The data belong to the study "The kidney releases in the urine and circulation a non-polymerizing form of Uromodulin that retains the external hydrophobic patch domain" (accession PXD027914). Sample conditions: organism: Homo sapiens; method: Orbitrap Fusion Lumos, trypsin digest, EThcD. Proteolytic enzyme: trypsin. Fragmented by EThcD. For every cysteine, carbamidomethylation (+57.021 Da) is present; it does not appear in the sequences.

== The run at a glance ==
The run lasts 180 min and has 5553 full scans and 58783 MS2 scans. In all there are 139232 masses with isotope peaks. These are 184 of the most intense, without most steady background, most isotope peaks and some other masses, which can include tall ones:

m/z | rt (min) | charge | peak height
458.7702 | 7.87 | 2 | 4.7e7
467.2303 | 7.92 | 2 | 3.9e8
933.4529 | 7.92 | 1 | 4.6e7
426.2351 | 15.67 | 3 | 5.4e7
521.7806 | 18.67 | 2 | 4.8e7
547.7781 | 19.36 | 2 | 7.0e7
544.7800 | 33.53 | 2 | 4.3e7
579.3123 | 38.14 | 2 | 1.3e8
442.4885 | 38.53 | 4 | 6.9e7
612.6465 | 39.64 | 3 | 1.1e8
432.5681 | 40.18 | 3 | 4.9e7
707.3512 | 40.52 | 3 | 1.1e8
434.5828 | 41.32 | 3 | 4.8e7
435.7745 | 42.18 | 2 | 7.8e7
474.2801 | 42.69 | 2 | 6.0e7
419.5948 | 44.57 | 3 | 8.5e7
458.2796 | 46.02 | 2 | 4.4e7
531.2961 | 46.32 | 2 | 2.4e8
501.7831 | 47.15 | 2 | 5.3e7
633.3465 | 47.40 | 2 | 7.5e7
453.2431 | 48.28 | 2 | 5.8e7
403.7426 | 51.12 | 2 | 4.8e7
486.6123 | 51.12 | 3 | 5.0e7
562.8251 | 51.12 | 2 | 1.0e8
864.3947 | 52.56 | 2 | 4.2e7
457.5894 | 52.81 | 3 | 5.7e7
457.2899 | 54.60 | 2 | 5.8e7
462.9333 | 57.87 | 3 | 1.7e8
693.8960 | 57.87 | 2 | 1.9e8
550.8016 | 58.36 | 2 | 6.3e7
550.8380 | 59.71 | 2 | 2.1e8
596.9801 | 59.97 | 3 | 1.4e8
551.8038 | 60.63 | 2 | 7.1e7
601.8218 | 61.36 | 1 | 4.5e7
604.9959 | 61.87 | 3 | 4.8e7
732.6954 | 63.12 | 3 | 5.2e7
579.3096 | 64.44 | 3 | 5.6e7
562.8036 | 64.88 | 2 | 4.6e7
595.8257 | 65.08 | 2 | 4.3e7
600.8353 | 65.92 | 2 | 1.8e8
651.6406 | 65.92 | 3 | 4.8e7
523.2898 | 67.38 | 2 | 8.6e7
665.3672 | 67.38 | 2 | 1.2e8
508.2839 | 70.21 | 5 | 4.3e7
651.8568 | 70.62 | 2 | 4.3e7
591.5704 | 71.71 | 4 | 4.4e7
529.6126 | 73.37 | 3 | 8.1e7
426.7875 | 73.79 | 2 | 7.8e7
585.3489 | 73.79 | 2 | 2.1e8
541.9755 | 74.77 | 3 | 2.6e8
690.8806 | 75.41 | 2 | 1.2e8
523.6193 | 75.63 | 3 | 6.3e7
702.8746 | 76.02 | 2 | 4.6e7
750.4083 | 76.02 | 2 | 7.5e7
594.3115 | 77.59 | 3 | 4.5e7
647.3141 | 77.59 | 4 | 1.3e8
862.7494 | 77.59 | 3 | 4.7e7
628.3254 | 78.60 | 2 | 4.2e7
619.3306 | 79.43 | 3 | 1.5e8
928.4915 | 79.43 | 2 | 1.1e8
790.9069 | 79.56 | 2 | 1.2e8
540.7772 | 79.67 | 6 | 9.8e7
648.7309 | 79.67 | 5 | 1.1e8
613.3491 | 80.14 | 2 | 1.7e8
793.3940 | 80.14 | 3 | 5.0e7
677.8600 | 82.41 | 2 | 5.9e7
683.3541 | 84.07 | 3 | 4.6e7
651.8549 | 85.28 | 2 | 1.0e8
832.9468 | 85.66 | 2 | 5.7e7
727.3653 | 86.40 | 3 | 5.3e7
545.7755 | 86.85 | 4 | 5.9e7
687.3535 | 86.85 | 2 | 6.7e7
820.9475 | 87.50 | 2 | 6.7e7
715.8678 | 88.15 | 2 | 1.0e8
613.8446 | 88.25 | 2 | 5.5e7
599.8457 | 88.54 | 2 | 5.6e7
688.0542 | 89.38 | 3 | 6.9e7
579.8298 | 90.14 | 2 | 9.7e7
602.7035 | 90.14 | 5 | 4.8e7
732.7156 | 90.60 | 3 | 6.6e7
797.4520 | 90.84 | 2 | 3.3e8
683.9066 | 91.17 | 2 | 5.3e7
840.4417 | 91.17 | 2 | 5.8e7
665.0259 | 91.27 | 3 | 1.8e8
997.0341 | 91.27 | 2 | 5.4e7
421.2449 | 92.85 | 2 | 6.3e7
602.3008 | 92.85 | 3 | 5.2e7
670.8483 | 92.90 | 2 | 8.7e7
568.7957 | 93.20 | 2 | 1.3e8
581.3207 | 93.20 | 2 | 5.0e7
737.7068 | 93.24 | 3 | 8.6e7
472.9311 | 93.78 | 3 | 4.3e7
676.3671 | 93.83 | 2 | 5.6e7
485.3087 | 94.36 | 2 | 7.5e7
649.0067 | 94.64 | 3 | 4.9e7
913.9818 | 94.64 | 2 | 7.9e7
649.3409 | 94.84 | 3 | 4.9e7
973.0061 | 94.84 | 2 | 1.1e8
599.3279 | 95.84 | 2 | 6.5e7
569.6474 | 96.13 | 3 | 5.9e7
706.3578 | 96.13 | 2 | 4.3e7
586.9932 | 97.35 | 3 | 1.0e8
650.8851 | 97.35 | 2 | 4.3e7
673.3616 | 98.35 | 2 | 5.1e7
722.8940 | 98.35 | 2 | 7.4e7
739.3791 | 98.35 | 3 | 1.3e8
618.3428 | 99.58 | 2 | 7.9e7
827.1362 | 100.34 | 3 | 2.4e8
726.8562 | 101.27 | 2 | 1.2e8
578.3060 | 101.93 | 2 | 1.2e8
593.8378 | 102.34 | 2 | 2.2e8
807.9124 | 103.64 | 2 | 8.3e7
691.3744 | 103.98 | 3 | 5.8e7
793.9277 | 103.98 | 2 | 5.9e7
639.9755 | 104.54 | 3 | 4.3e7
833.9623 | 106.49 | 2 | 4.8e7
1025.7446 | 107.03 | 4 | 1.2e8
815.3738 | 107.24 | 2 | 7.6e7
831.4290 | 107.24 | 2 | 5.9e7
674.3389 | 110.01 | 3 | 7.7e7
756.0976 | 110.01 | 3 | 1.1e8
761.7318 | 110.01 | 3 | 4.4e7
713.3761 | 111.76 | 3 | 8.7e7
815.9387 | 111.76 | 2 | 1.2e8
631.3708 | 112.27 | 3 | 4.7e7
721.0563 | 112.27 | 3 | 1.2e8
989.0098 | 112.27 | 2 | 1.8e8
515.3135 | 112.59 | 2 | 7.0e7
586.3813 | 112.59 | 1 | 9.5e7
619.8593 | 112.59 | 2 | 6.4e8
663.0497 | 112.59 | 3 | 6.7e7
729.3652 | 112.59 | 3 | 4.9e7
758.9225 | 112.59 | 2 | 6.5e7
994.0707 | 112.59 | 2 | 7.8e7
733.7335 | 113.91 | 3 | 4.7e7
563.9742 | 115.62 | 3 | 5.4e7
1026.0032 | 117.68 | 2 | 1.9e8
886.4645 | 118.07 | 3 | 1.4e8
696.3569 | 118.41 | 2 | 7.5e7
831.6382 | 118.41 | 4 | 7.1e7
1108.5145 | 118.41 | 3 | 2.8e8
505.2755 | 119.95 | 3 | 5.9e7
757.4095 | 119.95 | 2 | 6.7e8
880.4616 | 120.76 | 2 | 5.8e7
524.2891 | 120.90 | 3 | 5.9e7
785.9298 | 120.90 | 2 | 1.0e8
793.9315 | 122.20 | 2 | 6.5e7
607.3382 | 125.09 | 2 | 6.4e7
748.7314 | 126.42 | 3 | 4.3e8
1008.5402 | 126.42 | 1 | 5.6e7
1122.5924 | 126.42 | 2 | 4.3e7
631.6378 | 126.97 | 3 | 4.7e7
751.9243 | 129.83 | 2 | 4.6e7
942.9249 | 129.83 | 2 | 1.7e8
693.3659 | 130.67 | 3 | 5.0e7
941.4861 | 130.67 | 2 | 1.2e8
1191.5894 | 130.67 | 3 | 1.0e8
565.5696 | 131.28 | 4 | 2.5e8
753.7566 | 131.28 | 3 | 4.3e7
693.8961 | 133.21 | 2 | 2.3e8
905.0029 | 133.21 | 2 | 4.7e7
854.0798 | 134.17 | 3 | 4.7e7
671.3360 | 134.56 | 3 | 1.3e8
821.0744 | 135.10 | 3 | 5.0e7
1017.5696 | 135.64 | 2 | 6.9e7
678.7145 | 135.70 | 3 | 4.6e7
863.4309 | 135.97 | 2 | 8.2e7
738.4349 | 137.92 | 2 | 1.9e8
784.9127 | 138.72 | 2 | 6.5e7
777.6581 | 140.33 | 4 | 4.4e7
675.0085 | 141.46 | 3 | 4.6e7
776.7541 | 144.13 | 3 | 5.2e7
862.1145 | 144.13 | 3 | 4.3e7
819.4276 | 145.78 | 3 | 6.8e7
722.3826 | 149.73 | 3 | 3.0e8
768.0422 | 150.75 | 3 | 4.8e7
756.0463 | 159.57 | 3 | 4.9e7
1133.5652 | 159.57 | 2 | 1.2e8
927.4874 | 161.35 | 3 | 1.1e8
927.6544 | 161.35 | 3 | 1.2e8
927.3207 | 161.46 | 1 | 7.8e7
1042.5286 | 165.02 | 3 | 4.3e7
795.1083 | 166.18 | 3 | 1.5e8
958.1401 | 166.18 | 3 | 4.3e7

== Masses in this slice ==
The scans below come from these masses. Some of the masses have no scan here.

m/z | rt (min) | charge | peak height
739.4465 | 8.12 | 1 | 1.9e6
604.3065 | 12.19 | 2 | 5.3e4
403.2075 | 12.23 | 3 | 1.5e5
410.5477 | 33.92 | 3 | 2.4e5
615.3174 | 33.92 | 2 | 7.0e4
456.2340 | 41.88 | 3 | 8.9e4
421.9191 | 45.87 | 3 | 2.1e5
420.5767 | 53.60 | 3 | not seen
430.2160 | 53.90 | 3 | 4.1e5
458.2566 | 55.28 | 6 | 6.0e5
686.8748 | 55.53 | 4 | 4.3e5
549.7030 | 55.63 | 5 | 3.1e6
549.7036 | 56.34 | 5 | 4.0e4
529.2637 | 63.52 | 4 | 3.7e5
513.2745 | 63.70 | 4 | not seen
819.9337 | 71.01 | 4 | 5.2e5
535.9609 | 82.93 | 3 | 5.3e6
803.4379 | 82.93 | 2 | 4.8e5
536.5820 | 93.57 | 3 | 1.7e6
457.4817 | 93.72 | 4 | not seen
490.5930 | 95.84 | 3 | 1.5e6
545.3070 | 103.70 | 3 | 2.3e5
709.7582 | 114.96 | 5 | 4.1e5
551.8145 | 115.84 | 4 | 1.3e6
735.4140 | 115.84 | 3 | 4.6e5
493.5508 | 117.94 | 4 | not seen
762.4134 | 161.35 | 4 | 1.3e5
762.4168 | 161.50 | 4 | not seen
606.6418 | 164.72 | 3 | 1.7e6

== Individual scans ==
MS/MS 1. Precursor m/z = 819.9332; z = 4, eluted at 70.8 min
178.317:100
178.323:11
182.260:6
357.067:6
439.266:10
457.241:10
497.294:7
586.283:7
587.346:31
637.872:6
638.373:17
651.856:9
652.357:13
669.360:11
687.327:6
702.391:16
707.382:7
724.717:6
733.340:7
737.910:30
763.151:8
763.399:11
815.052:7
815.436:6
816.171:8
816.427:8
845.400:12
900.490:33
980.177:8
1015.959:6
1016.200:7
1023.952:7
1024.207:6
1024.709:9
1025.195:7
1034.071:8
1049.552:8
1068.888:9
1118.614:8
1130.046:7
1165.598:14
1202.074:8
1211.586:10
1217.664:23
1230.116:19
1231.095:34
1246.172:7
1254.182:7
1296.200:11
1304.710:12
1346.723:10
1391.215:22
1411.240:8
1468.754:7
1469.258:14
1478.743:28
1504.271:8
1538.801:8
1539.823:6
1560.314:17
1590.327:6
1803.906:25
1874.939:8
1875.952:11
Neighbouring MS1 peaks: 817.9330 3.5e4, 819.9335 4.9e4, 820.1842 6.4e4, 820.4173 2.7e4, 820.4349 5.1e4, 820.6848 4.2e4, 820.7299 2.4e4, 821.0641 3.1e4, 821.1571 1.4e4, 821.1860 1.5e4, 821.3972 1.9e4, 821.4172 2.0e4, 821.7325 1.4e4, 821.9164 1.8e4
Matched peaks: [(457.241, "c4"), (497.294, "z4"), (586.283, "c5"), (587.346, "z10++"), (637.872, "z11++"), (687.327, "c6"), (702.391, "z12++"), (737.910, "z13++"), (763.151, "y29++++"), (763.399, "y29++++ 13C"), (815.436, "precursor-H2O++++"), (845.400, "c8"), (900.490, "z16++"), (1034.071, "z19++"), (1049.552, "z30+++"), (1165.598, "c23++"), (1211.586, "c12"), (1230.116, "c24++"), (1296.200, "z25++"), (1346.723, "z26++"), (1391.215, "c27++"), (1411.240, "z27++"), (1468.754, "z28++"), (1469.258, "z28++ 13C"), (1478.743, "c15"), (1560.314, "c30++"), (1803.906, "c18"), (1874.939, "c19"), (1875.952, "c19 13C")]
Peptide call: NLPDETTGTPAPAPVEPVAETKPEKPPQPIR, probability 99%

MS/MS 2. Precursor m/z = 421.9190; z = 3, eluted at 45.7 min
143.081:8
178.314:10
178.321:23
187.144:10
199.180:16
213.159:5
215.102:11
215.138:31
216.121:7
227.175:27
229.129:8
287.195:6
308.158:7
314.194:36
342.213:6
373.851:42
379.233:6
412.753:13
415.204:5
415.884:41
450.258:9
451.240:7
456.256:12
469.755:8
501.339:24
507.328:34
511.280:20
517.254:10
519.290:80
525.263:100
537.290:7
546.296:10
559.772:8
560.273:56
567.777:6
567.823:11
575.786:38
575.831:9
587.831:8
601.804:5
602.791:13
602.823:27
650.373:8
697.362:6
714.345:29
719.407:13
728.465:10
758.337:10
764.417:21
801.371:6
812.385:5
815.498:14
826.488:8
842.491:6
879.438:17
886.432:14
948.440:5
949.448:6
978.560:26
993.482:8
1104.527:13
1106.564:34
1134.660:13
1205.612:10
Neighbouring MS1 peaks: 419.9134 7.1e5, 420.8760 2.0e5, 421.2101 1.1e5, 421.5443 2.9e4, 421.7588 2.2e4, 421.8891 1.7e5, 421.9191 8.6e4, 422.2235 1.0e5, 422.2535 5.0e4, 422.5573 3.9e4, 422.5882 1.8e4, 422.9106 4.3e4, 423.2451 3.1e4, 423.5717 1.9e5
Matched peaks: [(199.180, "a2"), (227.175, "b2"), (287.195, "z2"), (450.258, "z3"), (469.755, "y8++"), (501.339, "c5"), (511.280, "z9++"), (519.290, "y9++"), (537.290, "z4"), (567.823, "z10++"), (575.831, "y10++"), (650.373, "z5"), (728.465, "c7"), (764.417, "z6"), (815.498, "c8"), (978.560, "c9"), (1134.660, "c10")]
Peptide call: LLVGTNLSYRK, probability 99%

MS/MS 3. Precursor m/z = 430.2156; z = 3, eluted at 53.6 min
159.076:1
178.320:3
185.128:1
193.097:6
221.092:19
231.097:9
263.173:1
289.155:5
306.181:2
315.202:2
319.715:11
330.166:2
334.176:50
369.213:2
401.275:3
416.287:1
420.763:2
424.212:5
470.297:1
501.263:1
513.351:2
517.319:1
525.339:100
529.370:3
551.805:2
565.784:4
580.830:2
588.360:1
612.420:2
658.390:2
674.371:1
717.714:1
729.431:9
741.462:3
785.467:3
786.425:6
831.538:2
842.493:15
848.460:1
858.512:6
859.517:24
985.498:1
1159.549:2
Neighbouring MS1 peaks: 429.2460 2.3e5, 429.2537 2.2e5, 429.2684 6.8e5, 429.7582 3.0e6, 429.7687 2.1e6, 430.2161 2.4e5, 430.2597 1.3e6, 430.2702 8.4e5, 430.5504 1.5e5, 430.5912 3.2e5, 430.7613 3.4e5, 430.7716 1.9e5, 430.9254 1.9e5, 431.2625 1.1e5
Matched peaks: [(159.076, "b2"), (424.212, "precursor-H2O+++"), (501.263, "y8++"), (565.784, "y9++"), (985.498, "z8"), (1159.549, "c10")]
Peptide call: GTEFPWHVTSK, probability 90%

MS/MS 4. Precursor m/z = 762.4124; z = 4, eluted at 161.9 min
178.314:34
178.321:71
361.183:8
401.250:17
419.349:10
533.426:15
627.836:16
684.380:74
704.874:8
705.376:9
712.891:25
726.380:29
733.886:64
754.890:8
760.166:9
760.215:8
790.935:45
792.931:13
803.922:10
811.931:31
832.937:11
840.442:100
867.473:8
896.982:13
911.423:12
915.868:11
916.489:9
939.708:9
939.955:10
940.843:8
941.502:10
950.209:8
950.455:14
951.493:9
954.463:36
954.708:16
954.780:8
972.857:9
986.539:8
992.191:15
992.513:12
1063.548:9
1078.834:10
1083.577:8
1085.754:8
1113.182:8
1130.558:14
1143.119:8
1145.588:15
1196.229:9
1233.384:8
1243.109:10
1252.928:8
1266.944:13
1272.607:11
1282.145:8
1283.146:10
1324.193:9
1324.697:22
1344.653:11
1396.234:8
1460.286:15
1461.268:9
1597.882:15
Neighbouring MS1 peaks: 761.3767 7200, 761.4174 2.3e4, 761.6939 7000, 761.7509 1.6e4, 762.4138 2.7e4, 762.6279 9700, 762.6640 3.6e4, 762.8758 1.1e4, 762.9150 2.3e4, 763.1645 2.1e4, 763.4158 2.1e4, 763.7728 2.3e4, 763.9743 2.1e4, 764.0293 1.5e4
Matched peaks: [(401.250, "c4"), (627.836, "b11++"), (684.380, "b12++"), (705.376, "y12++"), (712.891, "b13++"), (733.886, "y13++"), (790.935, "b15++"), (803.922, "z15++"), (811.931, "y15++"), (840.442, "y16++"), (896.982, "y17++"), (951.493, "c18++"), (972.857, "z27+++"), (1282.145, "c24++"), (1324.193, "z24++"), (1324.697, "z24++ 13C"), (1597.882, "c15")]
Peptide call: NLGVRPMEMLLLGVGGCSNFDVVSILKK, probability 90%

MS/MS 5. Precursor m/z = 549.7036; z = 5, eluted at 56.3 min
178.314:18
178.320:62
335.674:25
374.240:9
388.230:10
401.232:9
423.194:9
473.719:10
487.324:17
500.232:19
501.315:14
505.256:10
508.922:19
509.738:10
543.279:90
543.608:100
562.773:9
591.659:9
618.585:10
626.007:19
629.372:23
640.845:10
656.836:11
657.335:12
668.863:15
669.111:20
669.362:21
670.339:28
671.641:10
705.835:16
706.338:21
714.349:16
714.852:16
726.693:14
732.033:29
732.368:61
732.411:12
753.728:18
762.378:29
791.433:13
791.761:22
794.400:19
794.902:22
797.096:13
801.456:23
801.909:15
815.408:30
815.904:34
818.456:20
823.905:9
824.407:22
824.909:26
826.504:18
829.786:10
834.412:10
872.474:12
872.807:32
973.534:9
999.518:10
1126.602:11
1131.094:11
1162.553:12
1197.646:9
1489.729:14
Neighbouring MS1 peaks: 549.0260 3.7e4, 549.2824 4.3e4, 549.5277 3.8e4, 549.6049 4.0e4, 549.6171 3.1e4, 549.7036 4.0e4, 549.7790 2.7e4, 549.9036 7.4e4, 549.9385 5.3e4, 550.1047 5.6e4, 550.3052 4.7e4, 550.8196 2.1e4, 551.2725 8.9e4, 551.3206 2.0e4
Matched peaks: [(374.240, "c3"), (487.324, "c4"), (591.659, "c16+++"), (753.728, "z20+++"), (818.456, "c15++"), (826.504, "c7"), (829.786, "c22+++"), (872.474, "c23+++"), (872.807, "y23+++"), (973.534, "z8"), (1126.602, "y9")]
Peptide call: KLDLEPIDKQVPNAGHHHLLVDQK, probability 90%

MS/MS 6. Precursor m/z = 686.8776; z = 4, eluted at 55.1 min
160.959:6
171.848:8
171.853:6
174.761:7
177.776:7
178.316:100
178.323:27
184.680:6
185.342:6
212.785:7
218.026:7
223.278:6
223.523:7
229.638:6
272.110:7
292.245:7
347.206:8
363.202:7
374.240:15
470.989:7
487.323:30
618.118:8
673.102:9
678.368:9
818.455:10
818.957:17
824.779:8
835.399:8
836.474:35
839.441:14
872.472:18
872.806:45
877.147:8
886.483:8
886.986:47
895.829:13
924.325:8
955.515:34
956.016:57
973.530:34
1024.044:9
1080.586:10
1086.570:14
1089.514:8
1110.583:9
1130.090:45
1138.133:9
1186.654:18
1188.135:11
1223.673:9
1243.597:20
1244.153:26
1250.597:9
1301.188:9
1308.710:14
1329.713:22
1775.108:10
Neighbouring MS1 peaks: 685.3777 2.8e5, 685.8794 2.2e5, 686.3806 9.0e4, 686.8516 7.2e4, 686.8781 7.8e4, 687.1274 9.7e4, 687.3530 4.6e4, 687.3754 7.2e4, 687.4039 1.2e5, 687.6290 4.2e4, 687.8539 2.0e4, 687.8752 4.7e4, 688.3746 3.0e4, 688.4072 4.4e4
Same neutral mass as scan 5, in a different charge state. Recurring here: that scan's c3, c4, c15++, c23+++, y23+++ and z8.
Matched peaks: [(374.240, "c3"), (487.323, "c4"), (678.368, "z18+++"), (818.455, "c15++"), (818.957, "c15++ 13C"), (836.474, "z7"), (872.472, "c23+++"), (872.806, "y23+++"), (886.986, "c16++"), (955.515, "c17++"), (956.016, "c17++ 13C"), (973.530, "z8"), (1024.044, "c18++"), (1080.586, "c19++"), (1110.583, "z9"), (1130.090, "z20++"), (1186.654, "c21++")]
Peptide call: KLDLEPIDKQVPNAGHHHLLVDQK, probability 99%

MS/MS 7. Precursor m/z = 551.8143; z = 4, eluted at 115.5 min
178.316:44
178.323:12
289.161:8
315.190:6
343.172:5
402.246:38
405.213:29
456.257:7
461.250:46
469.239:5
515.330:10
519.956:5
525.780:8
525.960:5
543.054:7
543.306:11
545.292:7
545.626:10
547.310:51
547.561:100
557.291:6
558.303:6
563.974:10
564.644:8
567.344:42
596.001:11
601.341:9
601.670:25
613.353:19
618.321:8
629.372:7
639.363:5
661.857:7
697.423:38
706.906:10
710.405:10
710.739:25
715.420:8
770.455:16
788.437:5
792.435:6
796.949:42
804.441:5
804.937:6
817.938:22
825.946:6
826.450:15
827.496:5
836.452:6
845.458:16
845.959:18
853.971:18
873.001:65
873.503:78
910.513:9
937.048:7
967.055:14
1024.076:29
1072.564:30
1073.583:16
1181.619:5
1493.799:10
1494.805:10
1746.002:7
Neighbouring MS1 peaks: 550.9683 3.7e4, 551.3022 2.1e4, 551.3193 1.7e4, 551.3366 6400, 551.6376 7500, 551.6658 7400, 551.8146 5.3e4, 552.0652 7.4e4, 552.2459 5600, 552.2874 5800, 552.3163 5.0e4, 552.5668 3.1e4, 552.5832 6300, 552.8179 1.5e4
Matched peaks: [(289.161, "y2"), (315.190, "y5++"), (402.246, "y3"), (461.250, "c3"), (515.330, "y4"), (525.960, "b13+++"), (547.310, "precursor-H2O++++"), (547.561, "precursor-NH3++++"), (563.974, "b14+++"), (567.344, "c9++"), (601.670, "b15+++"), (613.353, "z5"), (629.372, "y5"), (639.363, "b16+++"), (661.857, "z11++"), (706.906, "b12++"), (715.420, "c12++"), (770.455, "c6"), (788.437, "b13++"), (792.435, "y6"), (796.949, "c13++"), (836.452, "b14-H2O++"), (845.458, "b14++"), (845.959, "b14++ 13C"), (853.971, "c14++"), (873.001, "z15++"), (873.503, "z15++ 13C"), (910.513, "c15++"), (937.048, "z16++"), (967.055, "c16++"), (1024.076, "c17++"), (1072.564, "z9"), (1746.002, "z15+H")]
Peptide call: EWKVPLLIHQPAYNLLNR, probability 99%

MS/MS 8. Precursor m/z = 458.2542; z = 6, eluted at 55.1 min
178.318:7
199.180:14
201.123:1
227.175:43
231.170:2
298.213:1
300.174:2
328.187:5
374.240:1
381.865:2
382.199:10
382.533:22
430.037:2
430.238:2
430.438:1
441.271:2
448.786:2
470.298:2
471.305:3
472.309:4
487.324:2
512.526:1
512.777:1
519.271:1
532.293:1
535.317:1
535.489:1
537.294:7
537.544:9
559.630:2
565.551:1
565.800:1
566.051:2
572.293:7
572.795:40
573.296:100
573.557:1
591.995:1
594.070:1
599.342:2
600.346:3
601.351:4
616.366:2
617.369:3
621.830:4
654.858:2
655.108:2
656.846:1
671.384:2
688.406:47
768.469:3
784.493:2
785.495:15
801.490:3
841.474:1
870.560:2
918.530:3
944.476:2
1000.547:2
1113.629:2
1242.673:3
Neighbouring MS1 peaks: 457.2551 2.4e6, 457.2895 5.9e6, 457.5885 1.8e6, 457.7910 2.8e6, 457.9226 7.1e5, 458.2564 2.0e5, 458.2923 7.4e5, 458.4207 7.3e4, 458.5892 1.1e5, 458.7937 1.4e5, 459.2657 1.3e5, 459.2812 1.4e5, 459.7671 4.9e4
Matched peaks: [(300.174, "b5++"), (374.240, "c3"), (470.298, "b4"), (487.324, "c4"), (535.317, "c9++"), (559.630, "z15+++"), (599.342, "b5"), (616.366, "c5")]
Peptide call: KLDLEPIDKQVPNAGHHHLLVDQK, probability 60%

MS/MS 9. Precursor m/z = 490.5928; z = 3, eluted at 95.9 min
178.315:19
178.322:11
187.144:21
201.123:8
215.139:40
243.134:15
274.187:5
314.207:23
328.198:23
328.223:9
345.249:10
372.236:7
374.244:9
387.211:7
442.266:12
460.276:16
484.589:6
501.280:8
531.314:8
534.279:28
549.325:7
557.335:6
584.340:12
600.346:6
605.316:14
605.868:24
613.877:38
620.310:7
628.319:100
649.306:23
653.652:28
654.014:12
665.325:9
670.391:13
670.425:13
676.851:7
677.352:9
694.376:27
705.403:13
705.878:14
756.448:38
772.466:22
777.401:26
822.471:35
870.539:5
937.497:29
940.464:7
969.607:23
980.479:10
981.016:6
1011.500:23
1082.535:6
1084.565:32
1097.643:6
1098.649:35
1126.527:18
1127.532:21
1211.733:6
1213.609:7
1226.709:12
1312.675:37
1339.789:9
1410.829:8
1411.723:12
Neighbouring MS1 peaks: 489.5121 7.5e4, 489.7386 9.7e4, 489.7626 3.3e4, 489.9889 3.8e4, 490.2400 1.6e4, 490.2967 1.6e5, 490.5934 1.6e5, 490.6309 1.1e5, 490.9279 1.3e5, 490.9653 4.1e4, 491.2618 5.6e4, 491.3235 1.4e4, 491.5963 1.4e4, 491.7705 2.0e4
Matched peaks: [(187.144, "a2"), (215.139, "b2"), (274.187, "y2"), (328.223, "b3"), (345.249, "c3"), (387.211, "z3"), (460.276, "c4"), (484.589, "precursor-H2O+++"), (531.314, "c5"), (534.279, "z4"), (620.310, "z10++"), (628.319, "y10++"), (649.306, "z5"), (665.325, "y5"), (676.851, "z11++"), (677.352, "b6"), (694.376, "c6"), (777.401, "z6"), (822.471, "c7"), (937.497, "c8"), (940.464, "z7"), (1011.500, "z8"), (1084.565, "c9"), (1126.527, "z9"), (1127.532, "z9+H"), (1213.609, "c10"), (1312.675, "c11")]
Peptide call: TILDAYKDFEVR, probability 99%

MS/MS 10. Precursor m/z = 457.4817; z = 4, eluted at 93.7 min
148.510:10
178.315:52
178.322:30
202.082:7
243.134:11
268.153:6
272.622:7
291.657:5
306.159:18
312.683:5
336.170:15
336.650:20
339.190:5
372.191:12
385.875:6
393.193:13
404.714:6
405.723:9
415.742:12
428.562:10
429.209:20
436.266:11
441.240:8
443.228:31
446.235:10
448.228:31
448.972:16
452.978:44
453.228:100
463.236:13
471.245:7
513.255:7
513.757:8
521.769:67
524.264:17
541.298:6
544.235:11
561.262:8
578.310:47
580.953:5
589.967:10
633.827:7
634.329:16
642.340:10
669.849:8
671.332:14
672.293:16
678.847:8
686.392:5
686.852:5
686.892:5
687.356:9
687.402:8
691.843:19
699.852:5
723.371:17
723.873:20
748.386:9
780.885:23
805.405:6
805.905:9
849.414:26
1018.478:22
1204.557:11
Matched peaks: [(202.082, "b2"), (268.153, "z2"), (312.683, "z5++"), (385.875, "y9+++"), (405.723, "z6++"), (428.562, "y10+++"), (429.209, "b4"), (446.235, "c4"), (452.978, "precursor-H2O++++"), (453.228, "precursor-NH3++++"), (463.236, "z7++"), (471.245, "y7++"), (513.255, "y8-NH3++"), (513.757, "z8++"), (521.769, "y8++"), (544.235, "b5"), (561.262, "c5"), (578.310, "y9++"), (633.827, "y10-NH3++"), (634.329, "z10++"), (642.340, "y10++"), (672.293, "b6"), (691.843, "z11++"), (699.852, "y11++"), (723.371, "c12++"), (723.873, "c12++ 13C"), (748.386, "z12++"), (780.885, "c13++"), (805.405, "z13++"), (805.905, "z13++ 13C"), (849.414, "c14++"), (1018.478, "c9"), (1204.557, "c10")]
Peptide call: SNNLDQLTDWLKDHK, probability 99%

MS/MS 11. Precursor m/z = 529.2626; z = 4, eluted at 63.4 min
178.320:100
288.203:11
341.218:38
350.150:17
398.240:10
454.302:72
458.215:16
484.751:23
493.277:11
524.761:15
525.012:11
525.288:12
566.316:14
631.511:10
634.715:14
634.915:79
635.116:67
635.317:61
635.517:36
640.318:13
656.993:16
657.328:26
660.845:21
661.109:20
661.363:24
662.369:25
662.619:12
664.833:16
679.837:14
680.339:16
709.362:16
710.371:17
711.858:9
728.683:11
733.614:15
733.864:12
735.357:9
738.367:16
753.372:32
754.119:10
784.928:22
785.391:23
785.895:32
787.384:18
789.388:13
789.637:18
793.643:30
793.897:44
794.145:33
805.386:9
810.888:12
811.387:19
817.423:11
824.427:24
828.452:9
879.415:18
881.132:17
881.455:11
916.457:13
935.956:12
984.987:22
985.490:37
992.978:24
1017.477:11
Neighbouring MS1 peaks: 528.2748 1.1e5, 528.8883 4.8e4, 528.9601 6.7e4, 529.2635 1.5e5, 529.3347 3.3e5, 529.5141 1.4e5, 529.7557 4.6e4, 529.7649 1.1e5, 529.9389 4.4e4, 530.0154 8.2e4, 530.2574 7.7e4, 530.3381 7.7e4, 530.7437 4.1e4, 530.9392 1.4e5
Matched peaks: [(493.277, "y8++"), (524.761, "precursor-H2O++++"), (525.012, "precursor-H2O++++ 13C"), (640.318, "c5"), (656.993, "z16+++"), (657.328, "z16+++ 13C"), (664.833, "z11++"), (679.837, "c11++"), (680.339, "c11++ 13C"), (738.367, "z12++"), (753.372, "c12++"), (787.384, "c6"), (810.888, "c13++"), (811.387, "c13++ 13C"), (824.427, "y13++"), (879.415, "c14++"), (916.457, "z15++"), (935.956, "c15++"), (984.987, "z16++"), (985.490, "z16++ 13C"), (1017.477, "c8")]
Peptide call: EHAERFETEIVFDHINK, probability 99%

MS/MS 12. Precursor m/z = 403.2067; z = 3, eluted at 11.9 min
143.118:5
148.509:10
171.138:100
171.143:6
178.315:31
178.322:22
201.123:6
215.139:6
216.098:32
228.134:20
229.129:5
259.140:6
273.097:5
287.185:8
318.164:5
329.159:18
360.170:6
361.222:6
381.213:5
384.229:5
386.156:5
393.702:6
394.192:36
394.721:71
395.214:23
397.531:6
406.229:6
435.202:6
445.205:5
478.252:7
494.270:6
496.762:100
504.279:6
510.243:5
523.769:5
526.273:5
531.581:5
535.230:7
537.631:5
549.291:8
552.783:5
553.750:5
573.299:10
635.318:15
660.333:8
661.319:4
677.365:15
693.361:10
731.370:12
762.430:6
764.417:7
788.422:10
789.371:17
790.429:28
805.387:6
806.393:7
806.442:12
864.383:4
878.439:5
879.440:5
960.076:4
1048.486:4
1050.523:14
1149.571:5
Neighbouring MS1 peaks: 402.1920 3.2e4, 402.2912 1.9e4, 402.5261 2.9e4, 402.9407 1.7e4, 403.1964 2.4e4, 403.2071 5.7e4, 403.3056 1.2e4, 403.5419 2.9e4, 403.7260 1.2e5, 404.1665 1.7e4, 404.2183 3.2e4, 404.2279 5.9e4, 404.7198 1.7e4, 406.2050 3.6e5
Matched peaks: [(216.098, "b2"), (259.140, "y2-NH3"), (318.164, "y6-NH3++"), (397.531, "precursor-NH3+++"), (445.205, "c4"), (478.252, "z4"), (494.270, "y4"), (496.762, "y9++"), (549.291, "z5"), (552.783, "z10++"), (573.299, "c5"), (635.318, "y6-NH3"), (660.333, "c6"), (731.370, "c7"), (762.430, "y7-H2O"), (764.417, "z7"), (878.439, "c8"), (879.440, "z8"), (1050.523, "c10")]
Peptide call: SQPDKSAFATR, probability 99%

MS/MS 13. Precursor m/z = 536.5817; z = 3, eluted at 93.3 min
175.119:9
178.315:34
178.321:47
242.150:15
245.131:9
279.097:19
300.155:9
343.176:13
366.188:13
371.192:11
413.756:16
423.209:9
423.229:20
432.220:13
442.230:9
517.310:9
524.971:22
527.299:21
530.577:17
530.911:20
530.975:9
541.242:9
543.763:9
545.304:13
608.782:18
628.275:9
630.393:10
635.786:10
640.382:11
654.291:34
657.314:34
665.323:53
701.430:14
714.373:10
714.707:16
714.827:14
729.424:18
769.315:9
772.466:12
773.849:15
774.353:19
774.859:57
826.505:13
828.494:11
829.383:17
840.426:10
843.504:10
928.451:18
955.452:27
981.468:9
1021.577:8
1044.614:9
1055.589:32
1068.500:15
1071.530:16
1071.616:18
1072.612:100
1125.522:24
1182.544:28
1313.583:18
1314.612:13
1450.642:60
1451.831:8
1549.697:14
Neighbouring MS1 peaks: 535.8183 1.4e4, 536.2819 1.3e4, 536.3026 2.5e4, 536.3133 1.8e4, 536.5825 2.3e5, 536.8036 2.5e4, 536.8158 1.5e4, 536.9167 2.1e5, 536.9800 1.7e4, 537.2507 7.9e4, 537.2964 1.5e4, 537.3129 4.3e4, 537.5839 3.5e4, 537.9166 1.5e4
Matched peaks: [(175.119, "y1"), (279.097, "b2"), (442.230, "NDVL internal"), (530.577, "precursor-H2O+++"), (530.911, "precursor-NH3+++"), (541.242, "z5"), (608.782, "y11++"), (628.275, "z6"), (654.291, "c5"), (657.314, "z12++"), (665.323, "y12++"), (714.827, "z13++"), (769.315, "c6"), (840.426, "z8"), (955.452, "z9"), (981.468, "c8"), (1068.500, "c9"), (1125.522, "c10"), (1182.544, "c11"), (1313.583, "c12"), (1450.642, "c13")]
Peptide call: YDLMNDVLSGGMHR, probability 99%

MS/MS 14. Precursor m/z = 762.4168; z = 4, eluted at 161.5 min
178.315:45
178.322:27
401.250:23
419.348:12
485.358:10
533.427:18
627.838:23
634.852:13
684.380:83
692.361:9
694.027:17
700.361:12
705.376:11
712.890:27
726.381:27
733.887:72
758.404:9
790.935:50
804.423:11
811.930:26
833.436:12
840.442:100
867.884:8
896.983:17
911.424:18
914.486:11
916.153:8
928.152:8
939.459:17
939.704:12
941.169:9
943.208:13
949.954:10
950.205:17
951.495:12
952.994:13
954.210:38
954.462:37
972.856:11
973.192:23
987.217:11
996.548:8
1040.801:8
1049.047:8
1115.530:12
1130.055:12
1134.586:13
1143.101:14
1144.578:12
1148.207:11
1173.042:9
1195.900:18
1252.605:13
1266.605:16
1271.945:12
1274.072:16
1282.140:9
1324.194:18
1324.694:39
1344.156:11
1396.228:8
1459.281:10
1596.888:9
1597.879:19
Same precursor as scan 4 and at about the same time. Recurring here: that scan's c24++, y12++, y13++, y15++, y16++, y17++, z24++ and z27+++.
Matched peaks: [(401.250, "c4"), (485.358, "z4"), (627.838, "b11++"), (684.380, "b12++"), (705.376, "y12++"), (712.890, "b13++"), (733.887, "y13++"), (790.935, "b15++"), (811.930, "y15++"), (840.442, "y16++"), (896.983, "y17++"), (914.486, "c8"), (916.153, "z25+++"), (951.495, "c18++"), (972.856, "z27+++"), (973.192, "c27+++"), (1282.140, "c24++"), (1324.194, "z24++"), (1324.694, "z24++ 13C"), (1459.281, "c27++"), (1596.888, "c15-H"), (1597.879, "c15")]
Peptide call: NLGVRPMEMLLLGVGGCSNFDVVSILKK, probability 90%

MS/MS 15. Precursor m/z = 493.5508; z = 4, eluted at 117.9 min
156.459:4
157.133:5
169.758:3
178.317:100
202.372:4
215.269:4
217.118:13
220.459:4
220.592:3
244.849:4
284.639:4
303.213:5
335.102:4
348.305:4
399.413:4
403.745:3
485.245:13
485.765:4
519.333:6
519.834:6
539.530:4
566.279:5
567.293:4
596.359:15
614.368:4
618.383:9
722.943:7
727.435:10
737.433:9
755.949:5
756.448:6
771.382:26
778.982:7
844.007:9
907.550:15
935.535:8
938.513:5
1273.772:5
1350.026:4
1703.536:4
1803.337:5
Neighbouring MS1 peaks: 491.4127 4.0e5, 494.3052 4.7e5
Matched peaks: [(157.133, "a2"), (303.213, "y2"), (519.333, "c5"), (596.359, "y16+++"), (618.383, "z11++"), (727.435, "z13++"), (737.433, "c7"), (755.949, "z14++"), (756.448, "z14++ 13C"), (778.982, "c15++"), (907.550, "c17++"), (935.535, "c9"), (1273.772, "c12")]
Peptide call: LAFLGFATPKPLAVLEKR, probability 99%

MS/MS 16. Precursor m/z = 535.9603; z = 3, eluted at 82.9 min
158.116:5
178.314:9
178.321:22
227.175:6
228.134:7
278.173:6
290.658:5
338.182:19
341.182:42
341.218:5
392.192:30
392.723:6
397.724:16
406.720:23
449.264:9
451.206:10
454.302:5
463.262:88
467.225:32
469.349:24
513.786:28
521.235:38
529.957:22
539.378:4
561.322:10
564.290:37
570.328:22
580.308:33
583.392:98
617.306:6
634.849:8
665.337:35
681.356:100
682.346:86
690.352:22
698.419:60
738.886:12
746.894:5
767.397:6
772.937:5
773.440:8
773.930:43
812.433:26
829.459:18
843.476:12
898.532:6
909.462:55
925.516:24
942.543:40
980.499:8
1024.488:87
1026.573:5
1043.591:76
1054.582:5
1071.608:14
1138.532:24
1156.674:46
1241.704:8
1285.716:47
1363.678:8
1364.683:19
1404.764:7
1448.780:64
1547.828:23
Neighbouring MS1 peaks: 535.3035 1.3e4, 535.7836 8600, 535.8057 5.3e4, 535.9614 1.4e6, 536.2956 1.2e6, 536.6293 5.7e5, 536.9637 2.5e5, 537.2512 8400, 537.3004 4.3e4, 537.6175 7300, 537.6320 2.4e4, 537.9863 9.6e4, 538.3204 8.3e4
Matched peaks: [(227.175, "b2"), (290.658, "y4++"), (338.182, "y2"), (341.182, "y5++"), (397.724, "y6++"), (406.720, "b7++"), (451.206, "z3"), (463.262, "b8++"), (467.225, "y3"), (469.349, "c4"), (513.786, "b9++"), (529.957, "precursor-H2O+++"), (561.322, "b10-H2O++"), (564.290, "z4"), (570.328, "b10++"), (580.308, "y4"), (583.392, "c5"), (617.306, "y10-H2O++"), (634.849, "b11++"), (665.337, "z5"), (681.356, "y5"), (682.346, "z11++"), (690.352, "y11++"), (698.419, "c6"), (738.886, "z12++"), (746.894, "y12++"), (812.433, "b7"), (829.459, "c7"), (909.462, "z7"), (925.516, "b8"), (942.543, "c8"), (1024.488, "z8"), (1026.573, "b9"), (1043.591, "c9"), (1138.532, "z9"), (1156.674, "c10"), (1285.716, "c11"), (1363.678, "z11"), (1364.683, "z11+H"), (1448.780, "c12")]
Peptide call: ILKPNDMITLEYR, probability 99%

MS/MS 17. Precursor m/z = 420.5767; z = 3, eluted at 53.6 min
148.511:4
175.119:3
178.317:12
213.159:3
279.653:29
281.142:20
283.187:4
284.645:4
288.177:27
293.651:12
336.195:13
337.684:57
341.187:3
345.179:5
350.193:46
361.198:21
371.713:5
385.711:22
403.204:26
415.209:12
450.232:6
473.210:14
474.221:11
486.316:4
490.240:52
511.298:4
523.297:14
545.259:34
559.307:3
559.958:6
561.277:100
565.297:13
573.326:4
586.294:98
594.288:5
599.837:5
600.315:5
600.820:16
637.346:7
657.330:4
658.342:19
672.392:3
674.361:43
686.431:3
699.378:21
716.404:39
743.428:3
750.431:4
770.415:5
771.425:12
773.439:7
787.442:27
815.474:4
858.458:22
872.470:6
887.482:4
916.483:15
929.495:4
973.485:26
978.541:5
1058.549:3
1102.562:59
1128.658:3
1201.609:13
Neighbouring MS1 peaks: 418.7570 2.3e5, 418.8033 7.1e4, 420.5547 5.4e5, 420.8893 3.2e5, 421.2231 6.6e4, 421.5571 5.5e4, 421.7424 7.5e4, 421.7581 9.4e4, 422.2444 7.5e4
Matched peaks: -
Peptide call: no confident match

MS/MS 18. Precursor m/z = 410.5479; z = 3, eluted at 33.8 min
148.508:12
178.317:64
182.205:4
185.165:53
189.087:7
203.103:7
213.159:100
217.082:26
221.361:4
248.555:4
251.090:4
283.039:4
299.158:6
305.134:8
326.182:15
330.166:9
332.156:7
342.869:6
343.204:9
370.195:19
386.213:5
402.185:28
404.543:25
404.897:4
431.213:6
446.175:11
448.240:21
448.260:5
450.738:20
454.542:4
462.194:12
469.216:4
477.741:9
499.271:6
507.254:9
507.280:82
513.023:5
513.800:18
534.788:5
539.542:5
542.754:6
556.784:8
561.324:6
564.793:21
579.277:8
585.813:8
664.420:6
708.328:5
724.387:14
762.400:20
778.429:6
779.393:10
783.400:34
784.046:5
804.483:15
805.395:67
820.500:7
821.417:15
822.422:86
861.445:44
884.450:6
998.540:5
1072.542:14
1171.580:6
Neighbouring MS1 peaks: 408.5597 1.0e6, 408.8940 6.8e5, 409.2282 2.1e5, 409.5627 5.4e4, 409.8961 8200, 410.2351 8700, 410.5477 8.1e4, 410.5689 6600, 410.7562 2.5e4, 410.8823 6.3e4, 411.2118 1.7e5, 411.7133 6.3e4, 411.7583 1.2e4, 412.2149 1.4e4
Matched peaks: [(189.087, "a2"), (217.082, "b2"), (330.166, "b3"), (370.195, "z3"), (386.213, "y3"), (404.543, "precursor-H2O+++"), (431.213, "b4"), (448.240, "c4"), (450.738, "y7++"), (499.271, "z8++"), (507.254, "z4"), (507.280, "y8++"), (556.784, "z9++"), (561.324, "c5"), (564.793, "y9++"), (724.387, "c6"), (783.400, "z6"), (861.445, "c7"), (884.450, "z7"), (998.540, "z8+H"), (1072.542, "c9")]
Peptide call: TDLTLYHNPR, probability 99%

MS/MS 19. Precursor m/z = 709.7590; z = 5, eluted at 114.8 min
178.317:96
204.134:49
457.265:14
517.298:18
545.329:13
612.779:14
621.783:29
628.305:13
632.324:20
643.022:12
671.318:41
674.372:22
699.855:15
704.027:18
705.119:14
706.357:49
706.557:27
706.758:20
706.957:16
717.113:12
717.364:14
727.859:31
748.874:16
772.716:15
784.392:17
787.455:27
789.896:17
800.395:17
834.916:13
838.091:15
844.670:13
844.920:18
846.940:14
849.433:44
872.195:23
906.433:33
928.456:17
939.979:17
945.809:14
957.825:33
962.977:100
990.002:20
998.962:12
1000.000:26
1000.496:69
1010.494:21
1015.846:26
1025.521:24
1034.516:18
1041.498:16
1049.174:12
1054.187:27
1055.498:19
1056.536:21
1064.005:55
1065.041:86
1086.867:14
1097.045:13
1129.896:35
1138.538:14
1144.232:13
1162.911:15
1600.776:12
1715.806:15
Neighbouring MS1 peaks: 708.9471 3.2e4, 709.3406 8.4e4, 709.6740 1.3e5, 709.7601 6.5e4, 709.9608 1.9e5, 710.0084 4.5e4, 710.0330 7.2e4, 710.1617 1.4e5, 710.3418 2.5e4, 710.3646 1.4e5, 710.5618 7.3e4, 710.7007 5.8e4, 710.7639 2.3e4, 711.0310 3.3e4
Matched peaks: [(517.298, "c5"), (632.324, "c6"), (706.357, "precursor-NH3^5"), (706.557, "precursor-NH3^5 13C"), (706.758, "precursor-NH3^5 13C2"), (706.957, "precursor-NH3^5 13C3"), (748.874, "z13++"), (772.716, "c21+++"), (784.392, "z14++"), (789.896, "c15++"), (834.916, "z15++"), (838.091, "c23+++"), (849.433, "z22+++"), (990.002, "c18++"), (1000.496, "c10"), (1010.494, "z27+++"), (1015.846, "y27+++"), (1025.521, "c19++"), (1034.516, "z9"), (1054.187, "y28+++"), (1129.896, "c31+++"), (1600.776, "b29++")]
Peptide call: VATLDDDPGVRPTSHIWTAHEVPWLAYDGVAR, probability 90%

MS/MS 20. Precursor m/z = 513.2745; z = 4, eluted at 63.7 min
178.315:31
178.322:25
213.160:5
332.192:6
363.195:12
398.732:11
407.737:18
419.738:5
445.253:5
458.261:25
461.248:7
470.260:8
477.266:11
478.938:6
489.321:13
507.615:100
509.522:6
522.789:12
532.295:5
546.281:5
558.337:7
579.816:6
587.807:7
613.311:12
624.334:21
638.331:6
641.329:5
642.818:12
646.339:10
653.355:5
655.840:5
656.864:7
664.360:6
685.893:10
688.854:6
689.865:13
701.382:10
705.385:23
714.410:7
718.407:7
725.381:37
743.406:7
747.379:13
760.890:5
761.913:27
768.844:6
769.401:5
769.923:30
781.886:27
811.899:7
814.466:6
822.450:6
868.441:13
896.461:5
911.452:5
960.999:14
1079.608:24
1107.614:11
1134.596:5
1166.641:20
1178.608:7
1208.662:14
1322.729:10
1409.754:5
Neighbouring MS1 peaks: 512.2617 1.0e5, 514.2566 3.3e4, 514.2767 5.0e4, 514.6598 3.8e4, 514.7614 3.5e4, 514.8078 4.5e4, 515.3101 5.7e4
Matched peaks: [(213.160, "b2"), (445.253, "y8++"), (489.321, "c4"), (532.295, "c10++"), (546.281, "y10++"), (558.337, "z5"), (587.807, "z11++"), (613.311, "y17+++"), (638.331, "z12++"), (641.329, "b6-NH3"), (646.339, "y12++"), (688.854, "z13++"), (689.865, "c13++"), (725.381, "y14++"), (747.379, "c14++"), (781.886, "z15++"), (811.899, "c15++"), (868.441, "c16++"), (911.452, "z17++"), (960.999, "c18++"), (1178.608, "c11")]
Peptide call: LVMKEGTTVSDSLDELKGK, probability 99%

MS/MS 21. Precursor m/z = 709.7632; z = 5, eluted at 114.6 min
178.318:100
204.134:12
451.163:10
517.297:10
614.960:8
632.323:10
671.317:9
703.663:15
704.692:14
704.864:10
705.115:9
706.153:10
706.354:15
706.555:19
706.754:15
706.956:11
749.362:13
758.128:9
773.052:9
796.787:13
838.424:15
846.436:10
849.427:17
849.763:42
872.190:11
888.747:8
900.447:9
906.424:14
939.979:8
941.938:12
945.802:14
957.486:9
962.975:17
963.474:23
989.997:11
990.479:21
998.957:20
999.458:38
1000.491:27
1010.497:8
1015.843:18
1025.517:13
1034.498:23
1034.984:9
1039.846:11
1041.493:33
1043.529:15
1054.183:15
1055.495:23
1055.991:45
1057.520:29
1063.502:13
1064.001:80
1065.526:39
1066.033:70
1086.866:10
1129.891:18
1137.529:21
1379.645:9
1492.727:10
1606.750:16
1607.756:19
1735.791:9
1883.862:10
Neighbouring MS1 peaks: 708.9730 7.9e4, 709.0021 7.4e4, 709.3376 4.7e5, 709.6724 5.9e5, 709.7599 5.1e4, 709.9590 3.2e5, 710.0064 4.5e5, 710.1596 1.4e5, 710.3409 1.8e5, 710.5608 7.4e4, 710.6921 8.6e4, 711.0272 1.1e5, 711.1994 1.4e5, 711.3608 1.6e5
The same precursor as scan 19 and at about the same time. Shared peaks include scan 19's c10, c18++, c19++, c31+++, y27+++, y28+++, z22+++ and z27+++.
Matched peaks: [(517.297, "c5"), (632.323, "c6"), (706.153, "precursor-H2O^5"), (706.354, "precursor-NH3^5"), (706.555, "precursor-NH3^5 13C"), (706.754, "precursor-NH3^5 13C2"), (706.956, "precursor-NH3^5 13C3"), (846.436, "c16++"), (849.427, "z22+++"), (849.763, "z22+++ 13C"), (989.997, "c18++"), (1000.491, "c10"), (1010.497, "z27+++"), (1015.843, "y27+++"), (1025.517, "c19++"), (1054.183, "y28+++"), (1129.891, "c31+++")]
Peptide call: VATLDDDPGVRPTSHIWTAHEVPWLAYDGVAR, probability 90%

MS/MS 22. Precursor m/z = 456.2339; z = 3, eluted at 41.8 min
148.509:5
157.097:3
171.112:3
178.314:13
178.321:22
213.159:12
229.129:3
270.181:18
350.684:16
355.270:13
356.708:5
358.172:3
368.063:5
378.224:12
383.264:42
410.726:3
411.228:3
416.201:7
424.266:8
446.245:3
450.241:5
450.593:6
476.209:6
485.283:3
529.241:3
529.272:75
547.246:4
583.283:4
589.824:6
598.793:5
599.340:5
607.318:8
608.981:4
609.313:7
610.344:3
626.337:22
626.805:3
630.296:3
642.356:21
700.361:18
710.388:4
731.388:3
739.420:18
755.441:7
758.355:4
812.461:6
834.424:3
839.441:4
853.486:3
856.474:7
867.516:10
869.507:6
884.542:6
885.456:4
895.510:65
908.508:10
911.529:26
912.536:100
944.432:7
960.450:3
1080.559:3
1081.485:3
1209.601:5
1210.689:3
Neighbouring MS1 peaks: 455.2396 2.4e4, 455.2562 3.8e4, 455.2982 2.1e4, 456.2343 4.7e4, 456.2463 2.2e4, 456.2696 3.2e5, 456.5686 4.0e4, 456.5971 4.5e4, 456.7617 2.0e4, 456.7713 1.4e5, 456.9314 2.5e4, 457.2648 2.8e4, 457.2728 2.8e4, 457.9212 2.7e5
Matched peaks: [(171.112, "b2"), (270.181, "b3"), (410.726, "b7++"), (424.266, "c4"), (446.245, "b8++"), (476.209, "y4"), (529.241, "y5-H2O"), (547.246, "y5"), (598.793, "y10++"), (610.344, "c5"), (630.296, "z6"), (758.355, "z7"), (908.508, "c8"), (944.432, "z8"), (960.450, "y8"), (1080.559, "c10"), (1081.485, "z9"), (1209.601, "c11")]
Peptide call: VAVHWQVADGER, probability 90%

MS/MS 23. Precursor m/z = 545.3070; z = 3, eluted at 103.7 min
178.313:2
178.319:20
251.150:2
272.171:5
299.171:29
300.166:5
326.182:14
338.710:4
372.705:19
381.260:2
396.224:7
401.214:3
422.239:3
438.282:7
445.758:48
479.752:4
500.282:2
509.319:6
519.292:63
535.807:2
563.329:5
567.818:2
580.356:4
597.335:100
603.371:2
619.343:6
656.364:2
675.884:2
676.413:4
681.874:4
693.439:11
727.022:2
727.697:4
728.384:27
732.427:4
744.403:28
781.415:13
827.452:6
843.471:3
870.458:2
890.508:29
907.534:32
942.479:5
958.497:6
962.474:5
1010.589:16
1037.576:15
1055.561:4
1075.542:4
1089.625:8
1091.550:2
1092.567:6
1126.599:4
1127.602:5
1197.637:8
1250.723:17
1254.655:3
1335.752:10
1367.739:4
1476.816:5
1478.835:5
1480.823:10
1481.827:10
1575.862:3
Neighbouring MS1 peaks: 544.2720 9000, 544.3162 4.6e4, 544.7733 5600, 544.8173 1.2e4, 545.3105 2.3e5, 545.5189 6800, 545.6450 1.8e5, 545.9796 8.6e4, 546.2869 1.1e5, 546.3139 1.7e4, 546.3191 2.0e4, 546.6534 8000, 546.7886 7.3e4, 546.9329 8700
Matched peaks: [(251.150, "b2"), (272.171, "y2"), (299.171, "y5++"), (338.710, "b7++"), (372.705, "y6++"), (381.260, "c3"), (396.224, "b8++"), (401.214, "y3"), (422.239, "y7++"), (438.282, "c4"), (445.758, "b9++"), (479.752, "y8++"), (500.282, "y4"), (509.319, "c5"), (519.292, "b10++"), (563.329, "b6"), (567.818, "b11++"), (580.356, "c6"), (597.335, "y5"), (676.413, "b7"), (681.874, "b13++"), (693.439, "c7"), (728.384, "z6"), (744.403, "y6"), (827.452, "z7"), (843.471, "y7"), (890.508, "b9"), (907.534, "c9"), (942.479, "z8"), (958.497, "y8"), (1037.576, "b10"), (1055.561, "z9"), (1126.599, "z10"), (1127.602, "z10+H"), (1197.637, "z11"), (1250.723, "c12"), (1254.655, "z12"), (1367.739, "z13"), (1476.816, "c14"), (1478.835, "y14-H2O"), (1480.823, "z14"), (1481.827, "z14+H")]
Peptide call: HLIGAAIDVFPVEPR, probability 99%

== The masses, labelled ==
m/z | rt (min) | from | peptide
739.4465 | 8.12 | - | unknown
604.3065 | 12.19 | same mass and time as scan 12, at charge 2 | SQPDKSAFATR
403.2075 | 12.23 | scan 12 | SQPDKSAFATR
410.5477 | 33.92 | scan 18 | TDLTLYHNPR
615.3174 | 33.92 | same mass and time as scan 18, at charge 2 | TDLTLYHNPR
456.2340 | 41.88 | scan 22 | VAVHWQVADGER
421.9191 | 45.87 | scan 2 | LLVGTNLSYRK
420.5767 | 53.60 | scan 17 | unknown
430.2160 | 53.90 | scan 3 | GTEFPWHVTSK
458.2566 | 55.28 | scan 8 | KLDLEPIDKQVPNAGHHHLLVDQK (uncertain)
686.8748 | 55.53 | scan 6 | KLDLEPIDKQVPNAGHHHLLVDQK
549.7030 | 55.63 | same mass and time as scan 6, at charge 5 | KLDLEPIDKQVPNAGHHHLLVDQK
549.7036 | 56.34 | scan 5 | KLDLEPIDKQVPNAGHHHLLVDQK
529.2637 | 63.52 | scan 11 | EHAERFETEIVFDHINK
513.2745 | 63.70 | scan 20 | LVMKEGTTVSDSLDELKGK
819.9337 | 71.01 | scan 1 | NLPDETTGTPAPAPVEPVAETKPEKPPQPIR
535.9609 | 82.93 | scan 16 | ILKPNDMITLEYR
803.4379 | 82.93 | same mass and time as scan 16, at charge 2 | ILKPNDMITLEYR
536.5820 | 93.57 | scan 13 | YDLMNDVLSGGMHR
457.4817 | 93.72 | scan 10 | SNNLDQLTDWLKDHK
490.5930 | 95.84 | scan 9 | TILDAYKDFEVR
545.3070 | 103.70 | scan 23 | HLIGAAIDVFPVEPR
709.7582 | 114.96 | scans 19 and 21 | VATLDDDPGVRPTSHIWTAHEVPWLAYDGVAR
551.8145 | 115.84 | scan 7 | EWKVPLLIHQPAYNLLNR
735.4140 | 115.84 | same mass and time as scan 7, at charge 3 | EWKVPLLIHQPAYNLLNR
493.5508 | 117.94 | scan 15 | LAFLGFATPKPLAVLEKR
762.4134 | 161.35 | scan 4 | NLGVRPMEMLLLGVGGCSNFDVVSILKK
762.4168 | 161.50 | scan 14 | NLGVRPMEMLLLGVGGCSNFDVVSILKK
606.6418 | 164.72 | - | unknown